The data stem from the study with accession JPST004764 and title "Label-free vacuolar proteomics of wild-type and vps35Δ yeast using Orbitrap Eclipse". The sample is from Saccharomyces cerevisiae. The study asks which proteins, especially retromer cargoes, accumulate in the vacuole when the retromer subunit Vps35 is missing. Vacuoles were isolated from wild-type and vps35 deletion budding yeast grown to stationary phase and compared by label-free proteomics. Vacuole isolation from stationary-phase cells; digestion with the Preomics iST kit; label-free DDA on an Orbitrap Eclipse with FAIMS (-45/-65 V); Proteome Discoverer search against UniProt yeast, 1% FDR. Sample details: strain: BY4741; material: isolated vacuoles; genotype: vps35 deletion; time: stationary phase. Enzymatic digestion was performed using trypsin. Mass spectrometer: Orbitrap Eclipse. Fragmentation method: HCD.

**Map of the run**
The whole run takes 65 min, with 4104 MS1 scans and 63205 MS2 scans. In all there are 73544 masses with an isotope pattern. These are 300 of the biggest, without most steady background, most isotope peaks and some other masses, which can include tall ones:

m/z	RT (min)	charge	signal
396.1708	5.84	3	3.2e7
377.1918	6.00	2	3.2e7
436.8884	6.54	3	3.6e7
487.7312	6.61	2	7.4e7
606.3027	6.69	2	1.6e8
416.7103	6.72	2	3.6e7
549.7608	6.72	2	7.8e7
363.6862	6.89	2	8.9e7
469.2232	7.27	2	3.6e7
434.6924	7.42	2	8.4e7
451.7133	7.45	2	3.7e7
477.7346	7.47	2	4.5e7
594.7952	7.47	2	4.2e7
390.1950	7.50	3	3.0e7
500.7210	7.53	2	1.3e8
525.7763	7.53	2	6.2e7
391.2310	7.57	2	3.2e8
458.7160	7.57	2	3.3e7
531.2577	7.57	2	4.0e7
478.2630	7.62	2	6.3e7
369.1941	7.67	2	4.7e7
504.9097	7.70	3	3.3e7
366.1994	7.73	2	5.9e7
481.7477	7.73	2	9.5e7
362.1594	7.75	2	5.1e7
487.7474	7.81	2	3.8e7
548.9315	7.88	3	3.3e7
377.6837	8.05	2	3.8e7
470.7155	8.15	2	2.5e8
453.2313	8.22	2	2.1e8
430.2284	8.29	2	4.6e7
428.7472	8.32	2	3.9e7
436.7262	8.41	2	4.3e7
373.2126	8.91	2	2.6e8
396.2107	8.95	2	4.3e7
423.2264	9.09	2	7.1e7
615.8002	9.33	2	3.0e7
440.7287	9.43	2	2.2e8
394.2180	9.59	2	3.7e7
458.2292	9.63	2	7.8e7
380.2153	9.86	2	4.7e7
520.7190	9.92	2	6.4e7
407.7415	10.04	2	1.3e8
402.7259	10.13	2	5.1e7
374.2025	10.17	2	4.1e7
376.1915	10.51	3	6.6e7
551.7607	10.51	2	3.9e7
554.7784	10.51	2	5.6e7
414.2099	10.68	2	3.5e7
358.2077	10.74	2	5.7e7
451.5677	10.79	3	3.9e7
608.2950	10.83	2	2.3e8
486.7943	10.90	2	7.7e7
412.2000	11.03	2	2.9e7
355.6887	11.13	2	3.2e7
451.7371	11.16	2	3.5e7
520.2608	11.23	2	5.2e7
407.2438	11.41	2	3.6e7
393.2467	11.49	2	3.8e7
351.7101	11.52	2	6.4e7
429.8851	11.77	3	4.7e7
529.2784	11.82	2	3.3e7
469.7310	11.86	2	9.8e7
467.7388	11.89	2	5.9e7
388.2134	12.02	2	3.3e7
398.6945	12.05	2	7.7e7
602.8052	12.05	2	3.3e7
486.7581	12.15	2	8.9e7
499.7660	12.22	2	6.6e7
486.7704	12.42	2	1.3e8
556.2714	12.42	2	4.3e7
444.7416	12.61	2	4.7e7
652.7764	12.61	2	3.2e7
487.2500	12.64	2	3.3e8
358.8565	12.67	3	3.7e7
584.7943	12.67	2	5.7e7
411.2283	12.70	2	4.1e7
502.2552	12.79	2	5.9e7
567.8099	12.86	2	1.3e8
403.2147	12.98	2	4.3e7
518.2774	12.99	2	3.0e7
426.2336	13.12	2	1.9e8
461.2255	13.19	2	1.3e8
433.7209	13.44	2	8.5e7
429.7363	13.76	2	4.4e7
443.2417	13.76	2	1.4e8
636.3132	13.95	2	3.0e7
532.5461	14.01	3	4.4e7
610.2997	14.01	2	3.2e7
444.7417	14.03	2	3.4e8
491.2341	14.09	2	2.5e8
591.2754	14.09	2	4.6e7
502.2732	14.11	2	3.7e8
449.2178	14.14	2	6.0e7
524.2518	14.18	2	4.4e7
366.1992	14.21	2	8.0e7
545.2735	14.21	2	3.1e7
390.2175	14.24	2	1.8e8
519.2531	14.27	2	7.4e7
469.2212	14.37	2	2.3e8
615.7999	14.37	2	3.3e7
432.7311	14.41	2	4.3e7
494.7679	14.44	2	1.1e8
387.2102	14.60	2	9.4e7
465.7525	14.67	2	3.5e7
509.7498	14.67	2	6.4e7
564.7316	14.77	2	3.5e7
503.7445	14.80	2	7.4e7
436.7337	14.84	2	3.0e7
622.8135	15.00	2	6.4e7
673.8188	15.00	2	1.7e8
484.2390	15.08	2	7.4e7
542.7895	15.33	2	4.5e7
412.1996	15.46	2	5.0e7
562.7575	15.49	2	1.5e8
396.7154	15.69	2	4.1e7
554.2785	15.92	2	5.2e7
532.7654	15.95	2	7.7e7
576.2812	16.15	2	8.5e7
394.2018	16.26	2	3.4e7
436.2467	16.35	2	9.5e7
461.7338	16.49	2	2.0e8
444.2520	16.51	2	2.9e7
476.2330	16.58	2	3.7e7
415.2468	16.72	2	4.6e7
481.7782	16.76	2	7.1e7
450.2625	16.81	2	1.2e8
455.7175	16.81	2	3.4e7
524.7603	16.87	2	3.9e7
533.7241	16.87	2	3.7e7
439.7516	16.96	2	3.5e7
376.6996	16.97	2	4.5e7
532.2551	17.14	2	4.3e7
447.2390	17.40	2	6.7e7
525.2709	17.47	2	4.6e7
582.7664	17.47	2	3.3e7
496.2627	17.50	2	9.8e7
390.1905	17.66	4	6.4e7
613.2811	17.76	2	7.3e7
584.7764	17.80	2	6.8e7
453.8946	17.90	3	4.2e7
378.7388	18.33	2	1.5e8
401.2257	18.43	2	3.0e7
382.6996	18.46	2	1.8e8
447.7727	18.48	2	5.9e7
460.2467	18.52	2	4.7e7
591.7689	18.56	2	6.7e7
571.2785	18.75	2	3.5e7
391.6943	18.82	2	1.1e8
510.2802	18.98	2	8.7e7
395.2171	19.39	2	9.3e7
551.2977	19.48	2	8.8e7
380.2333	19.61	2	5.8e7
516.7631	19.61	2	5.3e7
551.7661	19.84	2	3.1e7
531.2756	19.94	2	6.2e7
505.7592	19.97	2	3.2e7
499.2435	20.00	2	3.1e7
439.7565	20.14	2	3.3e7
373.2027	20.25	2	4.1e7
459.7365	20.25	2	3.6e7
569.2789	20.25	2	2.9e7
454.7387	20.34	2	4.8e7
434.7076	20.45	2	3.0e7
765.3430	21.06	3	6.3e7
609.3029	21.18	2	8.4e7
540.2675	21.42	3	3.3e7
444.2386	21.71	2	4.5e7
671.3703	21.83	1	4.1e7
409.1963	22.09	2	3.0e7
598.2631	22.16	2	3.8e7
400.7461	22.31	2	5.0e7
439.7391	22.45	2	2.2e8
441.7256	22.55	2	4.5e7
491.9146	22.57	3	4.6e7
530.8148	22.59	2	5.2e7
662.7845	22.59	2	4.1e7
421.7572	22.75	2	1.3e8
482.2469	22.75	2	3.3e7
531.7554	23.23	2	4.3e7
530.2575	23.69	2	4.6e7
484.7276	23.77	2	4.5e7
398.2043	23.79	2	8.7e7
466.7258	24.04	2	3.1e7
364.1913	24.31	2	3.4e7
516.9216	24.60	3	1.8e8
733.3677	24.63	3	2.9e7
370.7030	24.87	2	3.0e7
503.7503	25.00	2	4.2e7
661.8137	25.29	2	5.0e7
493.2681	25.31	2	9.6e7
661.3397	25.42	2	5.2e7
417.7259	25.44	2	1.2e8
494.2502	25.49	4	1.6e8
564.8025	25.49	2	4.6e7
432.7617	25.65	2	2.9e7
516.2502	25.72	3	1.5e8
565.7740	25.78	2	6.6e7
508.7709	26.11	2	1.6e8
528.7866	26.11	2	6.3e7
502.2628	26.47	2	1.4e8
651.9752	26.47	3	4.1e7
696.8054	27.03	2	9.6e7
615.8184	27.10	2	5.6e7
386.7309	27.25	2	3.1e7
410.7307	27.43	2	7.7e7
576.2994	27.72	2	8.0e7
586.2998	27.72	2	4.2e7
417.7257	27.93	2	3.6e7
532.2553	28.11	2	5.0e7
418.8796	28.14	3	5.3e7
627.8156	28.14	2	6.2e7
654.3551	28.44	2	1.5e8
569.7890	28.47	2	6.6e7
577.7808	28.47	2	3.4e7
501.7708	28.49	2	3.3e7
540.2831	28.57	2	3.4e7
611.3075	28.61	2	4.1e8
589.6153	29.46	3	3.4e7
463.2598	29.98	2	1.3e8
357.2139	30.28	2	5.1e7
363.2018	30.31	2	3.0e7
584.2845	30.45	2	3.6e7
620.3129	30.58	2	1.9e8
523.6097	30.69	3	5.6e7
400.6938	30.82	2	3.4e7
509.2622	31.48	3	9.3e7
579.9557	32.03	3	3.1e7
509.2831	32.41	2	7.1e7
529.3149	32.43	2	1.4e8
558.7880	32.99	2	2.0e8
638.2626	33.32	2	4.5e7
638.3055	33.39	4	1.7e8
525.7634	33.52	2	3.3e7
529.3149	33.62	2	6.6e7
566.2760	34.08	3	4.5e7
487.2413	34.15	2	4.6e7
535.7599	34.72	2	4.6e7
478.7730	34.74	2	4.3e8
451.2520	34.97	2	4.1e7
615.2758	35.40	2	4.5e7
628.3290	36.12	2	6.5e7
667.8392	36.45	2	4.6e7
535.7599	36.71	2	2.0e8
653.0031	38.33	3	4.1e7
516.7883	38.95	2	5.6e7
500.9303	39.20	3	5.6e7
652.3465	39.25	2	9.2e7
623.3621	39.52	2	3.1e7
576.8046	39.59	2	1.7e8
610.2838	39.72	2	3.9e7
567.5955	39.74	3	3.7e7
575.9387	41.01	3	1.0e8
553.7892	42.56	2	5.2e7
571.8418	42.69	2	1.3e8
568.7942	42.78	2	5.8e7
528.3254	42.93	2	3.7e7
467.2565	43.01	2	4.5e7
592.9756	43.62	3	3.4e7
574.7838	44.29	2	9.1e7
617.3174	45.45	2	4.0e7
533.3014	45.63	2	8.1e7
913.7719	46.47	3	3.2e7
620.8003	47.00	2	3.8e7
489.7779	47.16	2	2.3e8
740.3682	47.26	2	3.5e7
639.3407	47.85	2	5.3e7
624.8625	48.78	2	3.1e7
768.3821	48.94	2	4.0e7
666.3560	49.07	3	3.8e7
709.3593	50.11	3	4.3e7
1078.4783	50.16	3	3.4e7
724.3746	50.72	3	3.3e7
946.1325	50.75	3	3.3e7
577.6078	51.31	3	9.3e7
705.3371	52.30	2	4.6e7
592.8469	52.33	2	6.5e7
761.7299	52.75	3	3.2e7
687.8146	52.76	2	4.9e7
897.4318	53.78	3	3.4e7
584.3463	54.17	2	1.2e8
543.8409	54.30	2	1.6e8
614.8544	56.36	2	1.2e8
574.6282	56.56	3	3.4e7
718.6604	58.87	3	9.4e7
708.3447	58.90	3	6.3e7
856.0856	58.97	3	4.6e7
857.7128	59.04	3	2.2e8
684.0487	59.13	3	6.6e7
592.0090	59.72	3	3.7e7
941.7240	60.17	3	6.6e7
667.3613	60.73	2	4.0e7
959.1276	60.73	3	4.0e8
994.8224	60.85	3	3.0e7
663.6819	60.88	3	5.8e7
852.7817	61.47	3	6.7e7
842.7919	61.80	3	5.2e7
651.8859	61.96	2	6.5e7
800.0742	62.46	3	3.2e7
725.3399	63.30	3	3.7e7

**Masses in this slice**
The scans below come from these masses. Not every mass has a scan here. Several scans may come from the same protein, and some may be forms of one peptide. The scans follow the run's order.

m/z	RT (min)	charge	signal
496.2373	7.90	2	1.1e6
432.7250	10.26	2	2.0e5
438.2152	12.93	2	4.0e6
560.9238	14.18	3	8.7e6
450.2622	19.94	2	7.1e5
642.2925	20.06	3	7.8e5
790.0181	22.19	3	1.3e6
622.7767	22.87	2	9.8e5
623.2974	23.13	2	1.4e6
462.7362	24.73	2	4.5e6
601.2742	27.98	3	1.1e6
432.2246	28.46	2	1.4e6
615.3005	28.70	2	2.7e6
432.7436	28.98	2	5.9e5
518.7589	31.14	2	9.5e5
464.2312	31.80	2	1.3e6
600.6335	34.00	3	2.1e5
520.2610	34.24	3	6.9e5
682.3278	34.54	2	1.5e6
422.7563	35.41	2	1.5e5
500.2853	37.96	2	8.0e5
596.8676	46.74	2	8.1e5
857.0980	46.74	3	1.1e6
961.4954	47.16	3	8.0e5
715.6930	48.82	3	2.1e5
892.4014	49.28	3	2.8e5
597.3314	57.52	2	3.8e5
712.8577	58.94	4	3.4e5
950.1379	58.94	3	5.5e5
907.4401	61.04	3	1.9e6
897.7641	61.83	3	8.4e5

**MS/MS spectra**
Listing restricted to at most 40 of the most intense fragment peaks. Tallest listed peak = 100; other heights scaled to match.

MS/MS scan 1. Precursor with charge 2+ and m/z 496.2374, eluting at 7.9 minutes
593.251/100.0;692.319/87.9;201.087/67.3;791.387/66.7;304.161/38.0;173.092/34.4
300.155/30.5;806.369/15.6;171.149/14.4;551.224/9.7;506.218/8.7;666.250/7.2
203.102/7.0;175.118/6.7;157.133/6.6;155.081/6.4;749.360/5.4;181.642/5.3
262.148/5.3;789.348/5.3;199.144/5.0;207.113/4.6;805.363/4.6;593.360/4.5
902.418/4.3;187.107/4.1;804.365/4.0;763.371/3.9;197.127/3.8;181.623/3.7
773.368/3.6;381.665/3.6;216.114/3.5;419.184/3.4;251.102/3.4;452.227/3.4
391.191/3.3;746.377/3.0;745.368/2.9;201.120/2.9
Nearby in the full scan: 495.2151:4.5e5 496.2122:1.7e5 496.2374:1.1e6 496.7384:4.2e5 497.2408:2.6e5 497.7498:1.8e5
Hits:
  AEVVSSDER (confident)
Assignments:
175.118  y1
304.161  y2
419.184  y3
506.218  y4
593.251  y5
692.319  y6
791.387  y7
201.087  b2
300.155  b3
902.418  y8-H2O
173.092  a2
171.149  internal VV-CO
187.107  internal VS
199.144  internal VV

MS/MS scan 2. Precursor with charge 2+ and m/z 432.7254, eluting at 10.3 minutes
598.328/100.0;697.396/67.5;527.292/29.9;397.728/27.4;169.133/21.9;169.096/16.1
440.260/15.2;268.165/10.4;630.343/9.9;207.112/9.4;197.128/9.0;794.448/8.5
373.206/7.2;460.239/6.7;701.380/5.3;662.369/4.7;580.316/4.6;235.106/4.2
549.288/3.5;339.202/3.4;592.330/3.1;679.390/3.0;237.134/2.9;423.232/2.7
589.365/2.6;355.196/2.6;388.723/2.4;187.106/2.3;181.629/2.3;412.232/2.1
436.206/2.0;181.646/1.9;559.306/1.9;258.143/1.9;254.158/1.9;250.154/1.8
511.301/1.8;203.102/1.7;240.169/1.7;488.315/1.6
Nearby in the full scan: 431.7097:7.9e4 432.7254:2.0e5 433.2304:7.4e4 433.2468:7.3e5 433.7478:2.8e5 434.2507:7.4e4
Hits:
  YAAVSPEK (probable)
Assignments:
373.206  y3
460.239  y4
559.306  y5
630.343  y6
701.380  y7
235.106  b2
258.143  y2-H2O
355.196  y3-H2O
207.112  a2

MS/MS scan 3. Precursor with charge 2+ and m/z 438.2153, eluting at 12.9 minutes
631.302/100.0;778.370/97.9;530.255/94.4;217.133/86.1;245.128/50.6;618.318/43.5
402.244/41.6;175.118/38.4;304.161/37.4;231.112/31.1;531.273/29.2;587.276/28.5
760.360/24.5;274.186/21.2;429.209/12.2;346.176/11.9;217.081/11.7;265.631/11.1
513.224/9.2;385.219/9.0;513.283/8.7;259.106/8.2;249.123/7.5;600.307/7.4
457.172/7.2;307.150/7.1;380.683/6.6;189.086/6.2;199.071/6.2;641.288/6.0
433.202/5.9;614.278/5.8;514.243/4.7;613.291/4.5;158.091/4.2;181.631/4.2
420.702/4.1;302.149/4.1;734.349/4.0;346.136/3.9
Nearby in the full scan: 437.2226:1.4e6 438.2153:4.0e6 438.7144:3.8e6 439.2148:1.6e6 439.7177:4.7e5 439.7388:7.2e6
Hits:
  PFTPEER (confident)
Assignments:
175.118  y1
304.161  y2
433.202  y3
530.255  y4
265.631  y4++
631.302  y5
778.370  y6
245.128  b2
346.176  b3
158.091  y1-NH3
513.224  y4-NH3
613.291  y5-H2O
614.278  y5-NH3
307.150  y5-H2O++
760.360  y6-H2O
380.683  y6-H2O++
217.133  a2
429.209  precursor-H2O++
231.112  internal FT-H2O
249.123  internal FT

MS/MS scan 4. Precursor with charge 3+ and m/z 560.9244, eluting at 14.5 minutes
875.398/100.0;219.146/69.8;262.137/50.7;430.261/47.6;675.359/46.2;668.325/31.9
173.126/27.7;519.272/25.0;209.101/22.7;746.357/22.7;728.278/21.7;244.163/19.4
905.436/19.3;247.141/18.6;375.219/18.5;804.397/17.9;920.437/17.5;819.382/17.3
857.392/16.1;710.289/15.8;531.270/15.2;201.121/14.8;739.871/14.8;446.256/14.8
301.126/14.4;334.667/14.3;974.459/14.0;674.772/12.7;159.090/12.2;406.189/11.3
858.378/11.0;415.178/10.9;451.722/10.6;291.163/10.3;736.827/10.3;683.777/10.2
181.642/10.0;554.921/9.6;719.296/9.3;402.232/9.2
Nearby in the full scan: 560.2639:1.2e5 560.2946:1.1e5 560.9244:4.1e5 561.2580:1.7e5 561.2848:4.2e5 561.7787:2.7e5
Hits:
  HATESSDWVHESAPK (confident)
Assignments:
244.163  y2
402.232  y4
531.270  y5
668.325  y6
334.667  y6++
736.827  y13++
209.101  b2
728.278  b7
683.777  b12++
719.296  b13++
674.772  b12-H2O++
710.289  b13-H2O++
554.921  precursor-H2O+++
159.090  imm W
Probable second peptide in the scan: ESTEGVLDGSK/2 at m/z 561.27, with y3 291.163, y4 406.189, y5 519.272, y7 675.359, y8 804.397

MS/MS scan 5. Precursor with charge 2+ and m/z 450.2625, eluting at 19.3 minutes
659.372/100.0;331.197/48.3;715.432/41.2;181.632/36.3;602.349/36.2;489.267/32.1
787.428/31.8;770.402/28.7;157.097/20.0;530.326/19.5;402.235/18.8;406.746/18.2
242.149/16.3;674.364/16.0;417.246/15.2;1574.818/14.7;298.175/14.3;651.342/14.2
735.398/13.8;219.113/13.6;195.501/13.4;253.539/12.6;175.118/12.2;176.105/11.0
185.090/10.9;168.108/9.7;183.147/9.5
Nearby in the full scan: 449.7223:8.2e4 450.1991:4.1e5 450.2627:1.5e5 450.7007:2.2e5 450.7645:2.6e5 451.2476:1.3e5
Hits:
  SPLLSAPSK (confident)
Assignments:
331.197  y3
402.235  y4
489.267  y5
602.349  y6
715.432  y7
406.746  y8++
185.090  b2
298.175  b3
735.398  b8-H2O
157.097  a2

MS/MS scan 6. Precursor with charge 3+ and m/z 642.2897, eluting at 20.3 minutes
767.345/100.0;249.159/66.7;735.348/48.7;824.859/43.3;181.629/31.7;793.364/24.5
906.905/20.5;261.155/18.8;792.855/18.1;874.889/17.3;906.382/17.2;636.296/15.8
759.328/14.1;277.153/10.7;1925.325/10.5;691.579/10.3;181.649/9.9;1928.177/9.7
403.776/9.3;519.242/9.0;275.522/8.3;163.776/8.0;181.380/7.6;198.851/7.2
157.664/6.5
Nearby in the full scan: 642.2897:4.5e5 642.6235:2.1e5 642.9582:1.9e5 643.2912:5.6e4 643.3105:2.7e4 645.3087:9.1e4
Hits:
  IYDPELM(ox)RQEDEENK (probable)
Assignments:
261.155  y2
519.242  y4
767.345  y12++
824.859  y13++
906.382  y14++
277.153  b2
735.348  y12-CH4SO++
792.855  y13-CH4SO++
759.328  b12-H2O++
249.159  a2

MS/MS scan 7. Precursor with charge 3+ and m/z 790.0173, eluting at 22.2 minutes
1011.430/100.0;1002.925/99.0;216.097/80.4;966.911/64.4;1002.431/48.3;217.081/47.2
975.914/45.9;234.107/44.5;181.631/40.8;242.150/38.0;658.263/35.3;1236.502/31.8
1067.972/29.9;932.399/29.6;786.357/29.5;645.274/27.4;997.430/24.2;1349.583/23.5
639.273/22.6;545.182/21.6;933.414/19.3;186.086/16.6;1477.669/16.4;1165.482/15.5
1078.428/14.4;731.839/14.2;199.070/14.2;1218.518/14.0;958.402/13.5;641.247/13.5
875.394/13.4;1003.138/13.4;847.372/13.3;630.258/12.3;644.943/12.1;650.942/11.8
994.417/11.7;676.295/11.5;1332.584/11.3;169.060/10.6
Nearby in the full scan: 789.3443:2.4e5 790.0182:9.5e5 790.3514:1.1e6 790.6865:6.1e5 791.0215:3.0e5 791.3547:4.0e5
Hits:
  ANEDDLKPPSQHEAC(cam)GNSALQS (probable)
Assignments:
234.107  y2
186.086  b2
545.182  b5
658.263  b6
786.357  b7
932.399  b17++
975.914  b18++
1011.430  b19++
1067.972  b20++
216.097  y2-H2O
217.081  y2-NH3
847.372  y16-NH3++
169.060  b2-NH3
641.247  b6-NH3
966.911  b18-H2O++
1002.431  b19-H2O++
1002.925  b19-NH3++
242.150  internal LQ

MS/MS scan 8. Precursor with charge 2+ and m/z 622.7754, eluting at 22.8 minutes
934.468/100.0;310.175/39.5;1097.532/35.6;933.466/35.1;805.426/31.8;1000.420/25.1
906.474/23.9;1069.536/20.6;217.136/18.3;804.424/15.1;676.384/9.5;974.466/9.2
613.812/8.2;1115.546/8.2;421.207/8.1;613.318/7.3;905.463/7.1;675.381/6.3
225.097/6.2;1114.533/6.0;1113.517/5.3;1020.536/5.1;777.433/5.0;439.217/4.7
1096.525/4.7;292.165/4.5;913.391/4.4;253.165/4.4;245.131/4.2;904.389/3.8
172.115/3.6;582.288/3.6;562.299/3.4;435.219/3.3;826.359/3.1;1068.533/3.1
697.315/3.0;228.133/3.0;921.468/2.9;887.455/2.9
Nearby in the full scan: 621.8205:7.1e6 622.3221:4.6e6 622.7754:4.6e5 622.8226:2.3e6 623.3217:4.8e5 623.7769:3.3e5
Hits:
  MLSSEDFGSSGK (probable)
Assignments:
435.219  y5
582.288  y6
697.315  y7
826.359  y8
913.391  y9
1000.420  y10
245.131  b2
217.136  a2

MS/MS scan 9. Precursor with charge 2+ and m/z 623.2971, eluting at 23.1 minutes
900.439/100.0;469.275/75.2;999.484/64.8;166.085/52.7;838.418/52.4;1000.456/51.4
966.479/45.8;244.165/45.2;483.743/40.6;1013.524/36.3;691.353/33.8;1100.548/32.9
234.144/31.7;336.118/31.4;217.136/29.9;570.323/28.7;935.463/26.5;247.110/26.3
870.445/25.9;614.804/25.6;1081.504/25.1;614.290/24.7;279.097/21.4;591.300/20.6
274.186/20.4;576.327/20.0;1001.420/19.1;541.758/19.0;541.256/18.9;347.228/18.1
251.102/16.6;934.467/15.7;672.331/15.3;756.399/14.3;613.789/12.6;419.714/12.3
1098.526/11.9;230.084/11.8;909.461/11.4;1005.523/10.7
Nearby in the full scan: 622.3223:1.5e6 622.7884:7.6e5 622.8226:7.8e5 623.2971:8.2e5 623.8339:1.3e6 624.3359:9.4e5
Hits:
  VM(ox)ENWTPGAPK (confident)
Assignments:
244.165  y2
469.275  y5
570.323  y6
756.399  y7
870.445  y8
999.484  y9
247.110  b2
591.300  precursor-CH4SO++
614.290  precursor-H2O++

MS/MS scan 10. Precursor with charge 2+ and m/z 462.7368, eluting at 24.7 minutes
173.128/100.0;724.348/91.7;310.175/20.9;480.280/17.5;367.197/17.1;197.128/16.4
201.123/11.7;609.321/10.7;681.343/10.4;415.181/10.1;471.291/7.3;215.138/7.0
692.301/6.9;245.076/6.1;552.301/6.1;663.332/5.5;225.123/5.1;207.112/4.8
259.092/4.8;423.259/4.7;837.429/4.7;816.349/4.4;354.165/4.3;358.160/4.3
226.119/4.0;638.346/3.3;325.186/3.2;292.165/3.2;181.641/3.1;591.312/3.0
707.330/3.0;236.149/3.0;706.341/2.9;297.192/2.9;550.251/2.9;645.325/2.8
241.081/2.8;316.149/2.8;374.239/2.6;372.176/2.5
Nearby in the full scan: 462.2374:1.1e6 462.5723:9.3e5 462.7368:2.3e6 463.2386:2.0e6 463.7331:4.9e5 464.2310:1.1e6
Hits:
  SLDELGYK (confident)
Assignments:
310.175  y2
367.197  y3
480.280  y4
609.321  y5
724.348  y6
837.429  y7
201.123  b2
316.149  b3
292.165  y2-H2O
591.312  y5-H2O
706.341  y6-H2O
354.165  y6-NH3++
173.128  a2
245.076  internal DE
358.160  internal LDE
415.181  internal DELG

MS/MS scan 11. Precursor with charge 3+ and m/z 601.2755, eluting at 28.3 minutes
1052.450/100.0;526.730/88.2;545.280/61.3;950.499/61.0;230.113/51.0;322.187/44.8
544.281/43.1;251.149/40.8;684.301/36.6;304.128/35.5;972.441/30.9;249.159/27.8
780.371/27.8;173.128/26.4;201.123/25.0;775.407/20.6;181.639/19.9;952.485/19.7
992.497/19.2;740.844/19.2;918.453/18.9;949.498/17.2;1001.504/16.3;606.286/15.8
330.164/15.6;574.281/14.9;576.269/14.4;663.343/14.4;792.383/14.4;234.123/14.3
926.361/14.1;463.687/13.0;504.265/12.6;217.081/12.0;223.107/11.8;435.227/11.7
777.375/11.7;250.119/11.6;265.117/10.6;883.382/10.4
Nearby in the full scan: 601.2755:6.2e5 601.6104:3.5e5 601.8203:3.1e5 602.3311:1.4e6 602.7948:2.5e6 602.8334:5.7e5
Hits: not identified

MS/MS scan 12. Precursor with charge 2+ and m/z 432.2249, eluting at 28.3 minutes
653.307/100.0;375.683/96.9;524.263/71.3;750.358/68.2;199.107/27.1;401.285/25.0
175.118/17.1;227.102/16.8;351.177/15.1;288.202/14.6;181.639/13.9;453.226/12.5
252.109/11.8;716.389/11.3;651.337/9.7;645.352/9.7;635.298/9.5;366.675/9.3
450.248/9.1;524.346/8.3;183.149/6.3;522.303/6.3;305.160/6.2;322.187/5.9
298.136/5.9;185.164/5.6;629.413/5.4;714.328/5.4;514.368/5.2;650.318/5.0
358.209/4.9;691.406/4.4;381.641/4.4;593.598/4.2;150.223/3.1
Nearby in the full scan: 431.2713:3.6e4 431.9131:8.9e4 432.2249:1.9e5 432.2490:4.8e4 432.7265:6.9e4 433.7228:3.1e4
Hits:
  IPEAMFR (confident)
Assignments:
175.118  y1
322.187  y2
453.226  y3
524.263  y4
653.307  y5
750.358  y6
375.683  y6++
305.160  y2-NH3
635.298  y5-H2O
366.675  y6-H2O++
183.149  a2
199.107  internal PE-CO
227.102  internal PE
298.136  internal PEA

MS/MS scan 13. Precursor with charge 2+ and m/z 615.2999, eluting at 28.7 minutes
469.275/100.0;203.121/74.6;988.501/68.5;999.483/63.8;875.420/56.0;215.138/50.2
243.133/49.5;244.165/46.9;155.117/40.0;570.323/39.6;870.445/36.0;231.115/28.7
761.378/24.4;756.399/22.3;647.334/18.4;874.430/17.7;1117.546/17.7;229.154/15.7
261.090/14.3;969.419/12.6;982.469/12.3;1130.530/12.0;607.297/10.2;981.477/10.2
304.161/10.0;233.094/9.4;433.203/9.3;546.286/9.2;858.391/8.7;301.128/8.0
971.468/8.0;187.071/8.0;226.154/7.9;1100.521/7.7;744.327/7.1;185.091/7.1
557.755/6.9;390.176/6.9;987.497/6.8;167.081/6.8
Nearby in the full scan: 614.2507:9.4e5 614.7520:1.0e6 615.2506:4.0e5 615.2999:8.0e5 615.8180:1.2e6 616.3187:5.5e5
Relative to scan 9, the neutral mass is about 15.99 Da lighter. Recurring here: scan 9's y2, y5, y6, y7, y8 and y9. Shifted by that mass: that scan's b2 to 231.115.
Hits:
  VMENWTPGAPK (confident)
Assignments:
244.165  y2
469.275  y5
570.323  y6
756.399  y7
870.445  y8
999.483  y9
1130.530  y10
231.115  b2
226.154  y2-H2O
981.477  y9-H2O
969.419  b9-NH3
203.121  a2
233.094  internal ME-CO
261.090  internal ME
301.128  internal NW

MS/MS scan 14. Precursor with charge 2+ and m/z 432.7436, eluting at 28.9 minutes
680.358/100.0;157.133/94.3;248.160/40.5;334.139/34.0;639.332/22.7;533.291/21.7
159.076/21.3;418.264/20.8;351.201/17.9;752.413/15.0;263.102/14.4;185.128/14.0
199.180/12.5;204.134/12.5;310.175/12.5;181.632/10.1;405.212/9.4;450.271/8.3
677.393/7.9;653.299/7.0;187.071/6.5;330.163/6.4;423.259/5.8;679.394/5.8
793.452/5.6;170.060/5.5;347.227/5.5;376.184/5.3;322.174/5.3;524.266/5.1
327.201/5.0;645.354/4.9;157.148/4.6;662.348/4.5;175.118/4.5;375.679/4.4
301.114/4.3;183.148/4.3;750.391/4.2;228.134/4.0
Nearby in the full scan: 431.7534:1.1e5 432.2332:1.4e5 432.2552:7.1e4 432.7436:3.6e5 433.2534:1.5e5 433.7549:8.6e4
Hits:
  AIFDAVTK (confident)
Assignments:
248.160  y2
347.227  y3
418.264  y4
533.291  y5
680.358  y6
185.128  b2
662.348  y6-H2O
157.133  a2
263.102  internal FD
334.139  internal FDA
376.184  internal IFD
Probable second peptide in the scan: DANLVFGK/2 at m/z 432.23, with b2 187.071, y2 204.134, b3 301.114, y3 351.201, y4 450.271, y6 677.393

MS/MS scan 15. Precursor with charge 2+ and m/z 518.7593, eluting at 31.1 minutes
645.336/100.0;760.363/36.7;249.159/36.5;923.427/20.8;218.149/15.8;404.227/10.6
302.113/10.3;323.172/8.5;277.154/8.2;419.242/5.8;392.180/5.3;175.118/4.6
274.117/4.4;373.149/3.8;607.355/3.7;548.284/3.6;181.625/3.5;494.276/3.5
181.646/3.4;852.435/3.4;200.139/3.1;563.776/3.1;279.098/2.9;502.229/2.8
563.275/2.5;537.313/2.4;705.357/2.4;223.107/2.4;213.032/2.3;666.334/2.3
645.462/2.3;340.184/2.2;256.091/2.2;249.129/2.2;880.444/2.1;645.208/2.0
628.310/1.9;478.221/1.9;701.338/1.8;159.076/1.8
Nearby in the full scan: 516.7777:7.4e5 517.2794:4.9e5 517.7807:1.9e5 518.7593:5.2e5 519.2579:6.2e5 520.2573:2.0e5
Hits:
  IYDPELMR (confident)
Assignments:
175.118  y1
419.242  y3
548.284  y4
645.336  y5
323.172  y5++
760.363  y6
923.427  y7
277.154  b2
392.180  b3
628.310  y5-NH3
249.159  a2
279.098  internal YD
340.184  internal PEL

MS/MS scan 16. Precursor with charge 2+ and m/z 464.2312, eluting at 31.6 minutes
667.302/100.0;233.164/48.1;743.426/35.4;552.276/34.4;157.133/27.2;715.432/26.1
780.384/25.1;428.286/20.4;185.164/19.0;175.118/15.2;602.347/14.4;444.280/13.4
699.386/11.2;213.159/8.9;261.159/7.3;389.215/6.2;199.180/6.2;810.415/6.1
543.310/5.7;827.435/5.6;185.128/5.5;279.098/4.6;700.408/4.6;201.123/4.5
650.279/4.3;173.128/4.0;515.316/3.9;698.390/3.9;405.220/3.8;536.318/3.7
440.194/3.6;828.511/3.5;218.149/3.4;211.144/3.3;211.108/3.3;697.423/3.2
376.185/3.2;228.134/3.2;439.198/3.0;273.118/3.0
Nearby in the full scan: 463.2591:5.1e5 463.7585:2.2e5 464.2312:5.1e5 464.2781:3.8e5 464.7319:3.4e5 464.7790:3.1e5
Hits:
  FLDYVDR (confident)
Assignments:
175.118  y1
389.215  y3
552.276  y4
667.302  y5
780.384  y6
261.159  b2
376.185  b3
273.118  y2-NH3
650.279  y5-NH3
233.164  a2
279.098  internal DY

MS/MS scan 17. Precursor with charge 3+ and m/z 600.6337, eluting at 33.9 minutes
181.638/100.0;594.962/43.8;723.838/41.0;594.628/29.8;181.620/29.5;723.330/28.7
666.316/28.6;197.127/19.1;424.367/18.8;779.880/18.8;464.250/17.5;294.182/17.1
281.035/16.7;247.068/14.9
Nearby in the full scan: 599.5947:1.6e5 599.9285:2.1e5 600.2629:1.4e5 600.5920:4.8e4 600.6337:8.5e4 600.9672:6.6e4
Hits:
  QLISGM(ox)THHLGWEFK (probable)
Assignments:
294.182  y2
666.316  y5
723.330  y12++
779.880  y13++
594.628  precursor-H2O+++
594.962  precursor-NH3+++
723.838  y12++ isotope

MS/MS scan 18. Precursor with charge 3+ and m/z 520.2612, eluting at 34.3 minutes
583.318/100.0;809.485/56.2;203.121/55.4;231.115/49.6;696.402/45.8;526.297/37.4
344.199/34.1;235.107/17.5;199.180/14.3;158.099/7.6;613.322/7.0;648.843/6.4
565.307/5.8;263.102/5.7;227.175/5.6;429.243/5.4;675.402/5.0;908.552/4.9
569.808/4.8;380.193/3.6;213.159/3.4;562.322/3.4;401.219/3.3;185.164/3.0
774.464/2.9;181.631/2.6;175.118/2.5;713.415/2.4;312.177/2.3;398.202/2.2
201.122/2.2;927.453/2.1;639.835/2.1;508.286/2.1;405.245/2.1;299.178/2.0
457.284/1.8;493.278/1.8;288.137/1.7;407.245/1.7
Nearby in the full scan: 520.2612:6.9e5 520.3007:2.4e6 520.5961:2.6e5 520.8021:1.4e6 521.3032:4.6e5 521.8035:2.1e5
Hits:
  DFASSGGYVLHLHR (confident)
Assignments:
175.118  y1
312.177  y2
562.322  y4
675.402  y5
774.464  y6
526.297  y9++
569.808  y10++
613.322  y11++
648.843  y12++
263.102  b2
639.835  y12-H2O++
235.107  a2

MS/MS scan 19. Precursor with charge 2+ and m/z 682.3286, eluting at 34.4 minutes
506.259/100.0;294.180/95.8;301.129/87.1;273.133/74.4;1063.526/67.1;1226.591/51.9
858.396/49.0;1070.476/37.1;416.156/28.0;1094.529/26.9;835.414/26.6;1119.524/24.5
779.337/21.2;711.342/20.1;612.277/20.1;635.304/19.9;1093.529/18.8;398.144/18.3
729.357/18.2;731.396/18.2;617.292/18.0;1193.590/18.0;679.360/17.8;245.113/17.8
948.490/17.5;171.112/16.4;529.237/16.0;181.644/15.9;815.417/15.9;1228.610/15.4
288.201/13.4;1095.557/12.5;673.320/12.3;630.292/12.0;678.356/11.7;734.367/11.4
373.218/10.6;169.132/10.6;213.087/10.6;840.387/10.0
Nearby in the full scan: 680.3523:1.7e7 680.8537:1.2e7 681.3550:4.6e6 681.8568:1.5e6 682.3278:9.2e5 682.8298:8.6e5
Hits:
  HYDLTVEPDFK (confident)
Assignments:
294.180  y2
506.259  y4
635.304  y5
734.367  y6
835.414  y7
948.490  y8
1063.526  y9
1226.591  y10
301.129  b2
416.156  b3
529.237  b4
630.292  b5
729.357  b6
858.396  b7
1070.476  b9
617.292  y5-H2O
398.144  b3-H2O
612.277  b5-H2O
711.342  b6-H2O
840.387  b7-H2O
273.133  a2
673.320  precursor-H2O++
213.087  internal PD

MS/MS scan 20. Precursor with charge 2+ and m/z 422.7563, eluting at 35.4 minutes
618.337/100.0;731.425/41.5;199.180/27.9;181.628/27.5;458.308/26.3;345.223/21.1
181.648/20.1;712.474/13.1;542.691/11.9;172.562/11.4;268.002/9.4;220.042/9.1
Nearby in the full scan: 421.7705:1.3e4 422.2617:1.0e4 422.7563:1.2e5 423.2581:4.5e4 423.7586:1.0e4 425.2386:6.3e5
Hits:
  ILC(cam)LGIR (confident)
Assignments:
345.223  y3
458.308  y4
618.337  y5
731.425  y6
199.180  a2

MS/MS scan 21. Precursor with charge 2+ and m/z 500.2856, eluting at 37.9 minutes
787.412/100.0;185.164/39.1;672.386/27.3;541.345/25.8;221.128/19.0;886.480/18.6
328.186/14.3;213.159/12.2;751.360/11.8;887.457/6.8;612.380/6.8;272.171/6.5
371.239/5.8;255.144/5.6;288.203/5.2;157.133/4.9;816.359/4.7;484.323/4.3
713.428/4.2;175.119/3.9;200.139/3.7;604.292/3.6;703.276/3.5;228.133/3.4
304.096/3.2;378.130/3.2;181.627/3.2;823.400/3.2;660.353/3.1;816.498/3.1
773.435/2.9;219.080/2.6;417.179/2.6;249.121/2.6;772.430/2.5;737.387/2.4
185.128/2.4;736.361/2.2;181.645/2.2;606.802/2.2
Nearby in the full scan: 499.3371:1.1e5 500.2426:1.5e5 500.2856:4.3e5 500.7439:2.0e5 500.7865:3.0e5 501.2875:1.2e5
Hits:
  IVDMGLVPR (confident)
Assignments:
175.119  y1
272.171  y2
371.239  y3
484.323  y4
541.345  y5
672.386  y6
787.412  y7
886.480  y8
213.159  b2
328.186  b3
255.144  y2-NH3
185.164  a2
304.096  internal DMG
417.179  internal DMGL

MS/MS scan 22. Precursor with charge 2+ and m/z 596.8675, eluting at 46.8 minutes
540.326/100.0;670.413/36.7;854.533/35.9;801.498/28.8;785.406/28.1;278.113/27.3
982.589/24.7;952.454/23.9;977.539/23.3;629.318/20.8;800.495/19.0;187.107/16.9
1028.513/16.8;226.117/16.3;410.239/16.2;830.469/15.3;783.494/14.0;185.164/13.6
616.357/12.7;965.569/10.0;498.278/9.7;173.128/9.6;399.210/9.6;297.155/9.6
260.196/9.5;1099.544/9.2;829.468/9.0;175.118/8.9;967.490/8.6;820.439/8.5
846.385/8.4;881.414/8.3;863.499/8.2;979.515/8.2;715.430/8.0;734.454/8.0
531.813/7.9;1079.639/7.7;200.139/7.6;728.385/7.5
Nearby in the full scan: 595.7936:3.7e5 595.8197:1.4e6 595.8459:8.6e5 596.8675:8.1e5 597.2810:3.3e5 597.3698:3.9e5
Hits:
  IPQALPLAELK (confident)
Assignments:
260.196  y2
670.413  y6
783.494  y7
854.533  y8
982.589  y9
1079.639  y10
540.326  y10++
410.239  b4
965.569  y9-NH3
531.813  y10-NH3++
297.155  internal PQA

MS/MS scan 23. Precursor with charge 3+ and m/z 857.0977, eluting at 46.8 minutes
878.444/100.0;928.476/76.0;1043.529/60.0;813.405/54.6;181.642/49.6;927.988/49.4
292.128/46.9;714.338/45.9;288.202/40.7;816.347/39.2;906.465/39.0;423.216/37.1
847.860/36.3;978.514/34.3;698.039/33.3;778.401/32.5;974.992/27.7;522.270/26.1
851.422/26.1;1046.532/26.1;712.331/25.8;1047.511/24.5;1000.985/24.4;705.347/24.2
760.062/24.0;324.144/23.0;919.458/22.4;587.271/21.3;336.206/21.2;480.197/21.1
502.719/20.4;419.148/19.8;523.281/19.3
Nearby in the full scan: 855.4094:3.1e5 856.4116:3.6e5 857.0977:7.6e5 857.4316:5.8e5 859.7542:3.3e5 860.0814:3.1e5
Hits:
  YQWHVVPGSQMLVHQGVAQFEK picked at isotope +1 (probable)
Assignments:
423.216  y3
778.401  y7
906.465  y8
1043.529  y9
522.270  y9++
878.444  y16++
927.988  y17++
292.128  b2
714.338  b5
813.405  b6
919.458  y17-NH3++
705.347  b12-NH3++
1000.985  b18-NH3++
324.144  internal WH

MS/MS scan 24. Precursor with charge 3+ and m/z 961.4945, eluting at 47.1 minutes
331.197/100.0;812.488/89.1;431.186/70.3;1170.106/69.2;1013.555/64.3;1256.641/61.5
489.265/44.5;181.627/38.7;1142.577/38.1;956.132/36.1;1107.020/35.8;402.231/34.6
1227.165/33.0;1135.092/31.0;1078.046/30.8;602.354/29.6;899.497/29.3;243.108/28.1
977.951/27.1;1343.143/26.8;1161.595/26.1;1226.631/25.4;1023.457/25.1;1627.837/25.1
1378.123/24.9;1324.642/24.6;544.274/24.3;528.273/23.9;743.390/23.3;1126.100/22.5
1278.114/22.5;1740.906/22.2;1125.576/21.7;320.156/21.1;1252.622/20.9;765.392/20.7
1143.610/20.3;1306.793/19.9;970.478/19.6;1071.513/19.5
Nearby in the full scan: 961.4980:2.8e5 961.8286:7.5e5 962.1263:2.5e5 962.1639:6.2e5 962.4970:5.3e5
Relative to scan 5, the neutral mass is about 1982.95 Da heavier. The peaks in common include scan 5's y3, y4, y5 and y6.
Hits:
  TSNQIALGNDKIEEINENSPLLSAPSK (confident)
Assignments:
331.197  y3
402.231  y4
489.265  y5
602.354  y6
812.488  y8
1013.555  y10
1256.641  y12
1627.837  y15
1078.046  y20++
1170.106  y22++
1226.631  y23++
431.186  b4
544.274  b5
1142.577  b11
1740.906  b16
1161.595  y22-NH3++
1125.576  b11-NH3
243.108  internal NQ

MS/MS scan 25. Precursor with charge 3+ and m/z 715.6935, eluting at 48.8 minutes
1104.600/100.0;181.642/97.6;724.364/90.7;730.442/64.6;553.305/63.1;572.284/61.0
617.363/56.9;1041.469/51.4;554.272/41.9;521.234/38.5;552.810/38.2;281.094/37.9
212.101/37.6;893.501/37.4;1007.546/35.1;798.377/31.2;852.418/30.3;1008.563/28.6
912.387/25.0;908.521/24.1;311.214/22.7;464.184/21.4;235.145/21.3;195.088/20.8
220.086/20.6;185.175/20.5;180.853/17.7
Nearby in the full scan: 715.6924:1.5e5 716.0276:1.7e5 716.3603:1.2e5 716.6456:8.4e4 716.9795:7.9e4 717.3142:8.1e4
Hits:
  HGYITPENEPNYLELVTR (probable)
Assignments:
617.363  y5
730.442  y6
893.501  y7
1007.546  y8
1104.600  y9
552.810  y9++
195.088  b2
572.284  b5
798.377  b7
1041.469  b9
521.234  b9++
554.272  b5-H2O
212.101  internal PN

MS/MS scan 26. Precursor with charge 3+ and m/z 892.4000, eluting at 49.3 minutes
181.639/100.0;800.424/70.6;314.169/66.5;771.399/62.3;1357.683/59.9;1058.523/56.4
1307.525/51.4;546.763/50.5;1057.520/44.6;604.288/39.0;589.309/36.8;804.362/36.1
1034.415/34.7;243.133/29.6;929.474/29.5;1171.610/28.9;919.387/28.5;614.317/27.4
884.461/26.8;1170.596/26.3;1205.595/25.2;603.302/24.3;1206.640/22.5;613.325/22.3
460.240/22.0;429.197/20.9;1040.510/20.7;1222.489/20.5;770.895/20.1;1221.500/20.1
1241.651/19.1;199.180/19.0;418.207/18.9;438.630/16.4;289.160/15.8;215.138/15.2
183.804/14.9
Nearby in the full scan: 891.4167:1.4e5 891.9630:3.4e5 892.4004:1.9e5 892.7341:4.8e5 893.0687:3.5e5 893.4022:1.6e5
Hits:
  IIGSHHDFQGLYSWDDAEWENR (probable)
Assignments:
289.160  y2
418.207  y3
604.288  y4
804.362  y6
919.387  y7
1034.415  y8
1307.525  y10
546.763  b10++
1205.595  b11
603.302  b11++
314.169  b6-H2O++
199.180  a2

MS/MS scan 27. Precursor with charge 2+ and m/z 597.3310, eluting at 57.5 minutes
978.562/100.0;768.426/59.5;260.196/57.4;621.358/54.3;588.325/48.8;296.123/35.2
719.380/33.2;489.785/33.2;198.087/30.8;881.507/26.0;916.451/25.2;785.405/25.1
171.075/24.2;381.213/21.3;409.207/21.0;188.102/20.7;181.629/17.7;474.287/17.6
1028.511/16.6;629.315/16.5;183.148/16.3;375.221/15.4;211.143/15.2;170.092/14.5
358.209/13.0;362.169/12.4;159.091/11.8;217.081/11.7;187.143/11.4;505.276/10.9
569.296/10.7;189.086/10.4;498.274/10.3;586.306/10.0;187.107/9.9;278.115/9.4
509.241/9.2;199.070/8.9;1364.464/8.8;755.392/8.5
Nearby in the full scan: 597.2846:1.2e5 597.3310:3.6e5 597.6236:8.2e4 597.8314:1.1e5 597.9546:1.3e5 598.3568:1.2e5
Hits:
  QSPLFFVDLK (confident)
Assignments:
260.196  y2
375.221  y3
474.287  y4
621.358  y5
768.426  y6
881.507  y7
978.562  y8
489.785  y8++
198.087  b2-H2O
199.070  b2-NH3
296.123  b3-NH3
409.207  b4-NH3
916.451  b8-H2O
188.102  a2
588.325  precursor-H2O++
183.148  internal PL-CO
211.143  internal PL
358.209  internal PLF
362.169  internal FVD
505.276  internal PLFF

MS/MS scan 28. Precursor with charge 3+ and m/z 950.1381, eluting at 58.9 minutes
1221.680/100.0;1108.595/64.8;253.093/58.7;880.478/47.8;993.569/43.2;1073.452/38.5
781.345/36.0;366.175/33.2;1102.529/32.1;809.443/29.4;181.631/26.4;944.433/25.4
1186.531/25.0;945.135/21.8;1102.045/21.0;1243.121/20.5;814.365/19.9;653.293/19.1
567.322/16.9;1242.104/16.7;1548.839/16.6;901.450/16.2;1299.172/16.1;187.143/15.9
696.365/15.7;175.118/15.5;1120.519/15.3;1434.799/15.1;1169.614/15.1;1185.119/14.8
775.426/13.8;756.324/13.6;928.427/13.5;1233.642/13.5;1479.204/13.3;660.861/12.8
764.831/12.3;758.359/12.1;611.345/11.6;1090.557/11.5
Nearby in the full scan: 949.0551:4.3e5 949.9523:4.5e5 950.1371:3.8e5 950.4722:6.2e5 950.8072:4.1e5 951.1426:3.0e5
Hits:
  DHIDTAQYELNNNVLDLALETYRK (confident)
Assignments:
567.322  y4
696.365  y5
809.443  y6
880.478  y7
993.569  y8
1108.595  y9
1221.680  y10
611.345  y10++
1434.799  y12
1548.839  y13
1242.104  y21++
253.093  b2
366.175  b3
653.293  b6
781.345  b7
1073.452  b9
1186.531  b10
764.831  b13++
814.365  b14++
928.427  b16++
756.324  b13-NH3++

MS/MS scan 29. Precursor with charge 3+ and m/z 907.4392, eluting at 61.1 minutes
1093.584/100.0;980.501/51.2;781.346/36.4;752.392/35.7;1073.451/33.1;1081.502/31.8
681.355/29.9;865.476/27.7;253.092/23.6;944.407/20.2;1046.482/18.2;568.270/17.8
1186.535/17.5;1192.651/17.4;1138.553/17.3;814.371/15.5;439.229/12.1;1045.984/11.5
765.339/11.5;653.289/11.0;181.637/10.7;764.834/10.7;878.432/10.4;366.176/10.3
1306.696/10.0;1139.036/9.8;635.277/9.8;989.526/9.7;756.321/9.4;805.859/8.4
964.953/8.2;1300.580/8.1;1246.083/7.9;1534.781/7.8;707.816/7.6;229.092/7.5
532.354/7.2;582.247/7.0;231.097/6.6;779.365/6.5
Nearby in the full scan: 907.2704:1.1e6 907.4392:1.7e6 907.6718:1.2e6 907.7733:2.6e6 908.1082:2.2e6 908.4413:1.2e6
Compared with scan 28, this peptide measures about 128.10 Da lighter. Recurring here: that scan's b2, b3, b6, b7, b9, b10, b13++ and b14++. Moved by the same mass: scan 28's y4 to 439.229 (y3 here), y5 to 568.270 (y4 here), y6 to 681.355 (y5 here), y7 to 752.392 (y6 here), y8 to 865.476 (y7 here).
Hits:
  DHIDTAQYELNNNVLDLALETYR (confident)
Assignments:
439.229  y3
568.270  y4
681.355  y5
752.392  y6
865.476  y7
980.501  y8
1093.584  y9
1192.651  y10
1306.696  y11
1534.781  y13
253.092  b2
366.176  b3
582.247  b5
653.289  b6
781.346  b7
944.407  b8
1073.451  b9
1186.535  b10
1300.580  b11
707.816  b12++
764.834  b13++
814.371  b14++
635.277  b6-H2O
756.321  b13-NH3++
805.859  b14-NH3++
229.092  internal NN
231.097  internal ET
765.339  b13++ isotope

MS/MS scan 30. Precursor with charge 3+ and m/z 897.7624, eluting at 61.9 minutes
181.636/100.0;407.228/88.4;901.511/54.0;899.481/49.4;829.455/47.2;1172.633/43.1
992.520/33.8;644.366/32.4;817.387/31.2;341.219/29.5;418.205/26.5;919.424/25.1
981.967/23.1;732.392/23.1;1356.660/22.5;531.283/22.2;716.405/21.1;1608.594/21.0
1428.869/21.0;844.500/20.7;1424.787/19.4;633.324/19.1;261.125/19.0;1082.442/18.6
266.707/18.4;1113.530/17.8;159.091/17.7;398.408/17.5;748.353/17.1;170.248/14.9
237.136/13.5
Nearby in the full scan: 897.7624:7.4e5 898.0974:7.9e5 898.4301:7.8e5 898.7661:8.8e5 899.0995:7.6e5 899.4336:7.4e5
Hits: none found

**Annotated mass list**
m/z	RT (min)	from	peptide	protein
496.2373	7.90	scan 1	AEVVSSDER	ARO1
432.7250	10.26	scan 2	YAAVSPEK	ARO8
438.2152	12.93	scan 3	PFTPEER	ADE17
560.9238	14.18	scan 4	HATESSDWVHESAPK	VBA4
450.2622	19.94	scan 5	SPLLSAPSK	VBA4
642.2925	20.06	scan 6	IYDPELM(ox)RQEDEENK	BAP2
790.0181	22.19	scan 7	ANEDDLKPPSQHEAC(cam)GNSALQS	VBA4
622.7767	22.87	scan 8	MLSSEDFGSSGK	BAP2
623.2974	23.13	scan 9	VM(ox)ENWTPGAPK	ARO8
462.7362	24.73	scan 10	SLDELGYK	BAP2
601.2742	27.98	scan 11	unlabelled	-
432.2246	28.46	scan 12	IPEAMFR	GAA1
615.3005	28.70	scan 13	VMENWTPGAPK	ARO8
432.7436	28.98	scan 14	AIFDAVTK	ARO1
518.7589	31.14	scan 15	IYDPELMR	BAP2
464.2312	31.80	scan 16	FLDYVDR	BAP2
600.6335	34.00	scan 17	QLISGM(ox)THHLGWEFK	APE2
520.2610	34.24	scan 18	DFASSGGYVLHLHR	ARO1
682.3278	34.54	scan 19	HYDLTVEPDFK	APE2
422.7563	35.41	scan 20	ILC(cam)LGIR	GAA1
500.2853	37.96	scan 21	IVDMGLVPR	GAA1
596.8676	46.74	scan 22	IPQALPLAELK	EAF1
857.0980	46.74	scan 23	YQWHVVPGSQMLVHQGVAQFEK picked at isotope +1	ARO1
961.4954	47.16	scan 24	TSNQIALGNDKIEEINENSPLLSAPSK	VBA4
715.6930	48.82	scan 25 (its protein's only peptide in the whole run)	HGYITPENEPNYLELVTR	YJR142W (rests on one peptide)
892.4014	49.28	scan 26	IIGSHHDFQGLYSWDDAEWENR	ARO1
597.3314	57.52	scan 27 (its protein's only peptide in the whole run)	QSPLFFVDLK	RGR1 (rests on one peptide)
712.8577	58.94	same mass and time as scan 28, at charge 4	DHIDTAQYELNNNVLDLALETYRK	GPI8
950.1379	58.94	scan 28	DHIDTAQYELNNNVLDLALETYRK	GPI8
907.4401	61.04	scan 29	DHIDTAQYELNNNVLDLALETYR	GPI8
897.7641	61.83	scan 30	unlabelled	-

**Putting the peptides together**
- Scans 1, 14, 18, 23 and 26: 5 peptides of Pentafunctional AROM polypeptide (ARO1, P08566). These scans cover residues 259-267, 984-997, 1193-1214, 1549-1570 and 1580-1587 of its 1588 residues.
- Scans 2, 9 and 13: 2 peptides of Aromatic/aminoadipate aminotransferase 1 (ARO8, P53090). These scans cover residues 198-208 and 473-480 of its 500 residues.
- Scans 4, 5, 7 and 24: 4 peptides of Vacuolar basic amino acid transporter 4 (VBA4, Q04602). These scans cover residues 44-70, 115-136 and 705-719 of its 768 residues.
- Scans 6, 8, 10, 15 and 16: 5 peptides of Leu/Val/Ile amino-acid permease (BAP2, P38084). These scans cover residues 1-12, 418-424, 489-496 and 578-592 of its 609 residues.
- Scans 12, 20 and 21: 3 peptides of GPI transamidase component GAA1 (GAA1, P39012). These scans cover residues 11-19, 273-279 and 321-327 of its 614 residues.
- Scans 17 and 19: 2 peptides of Aminopeptidase 2, mitochondrial (APE2, P32454). These scans cover residues 110-120 and 717-731 of its 952 residues.
- Scans 28 and 29: 2 peptides of GPI-anchor transamidase (GPI8, P49018). These scans cover residues 321-344 of its 411 residues.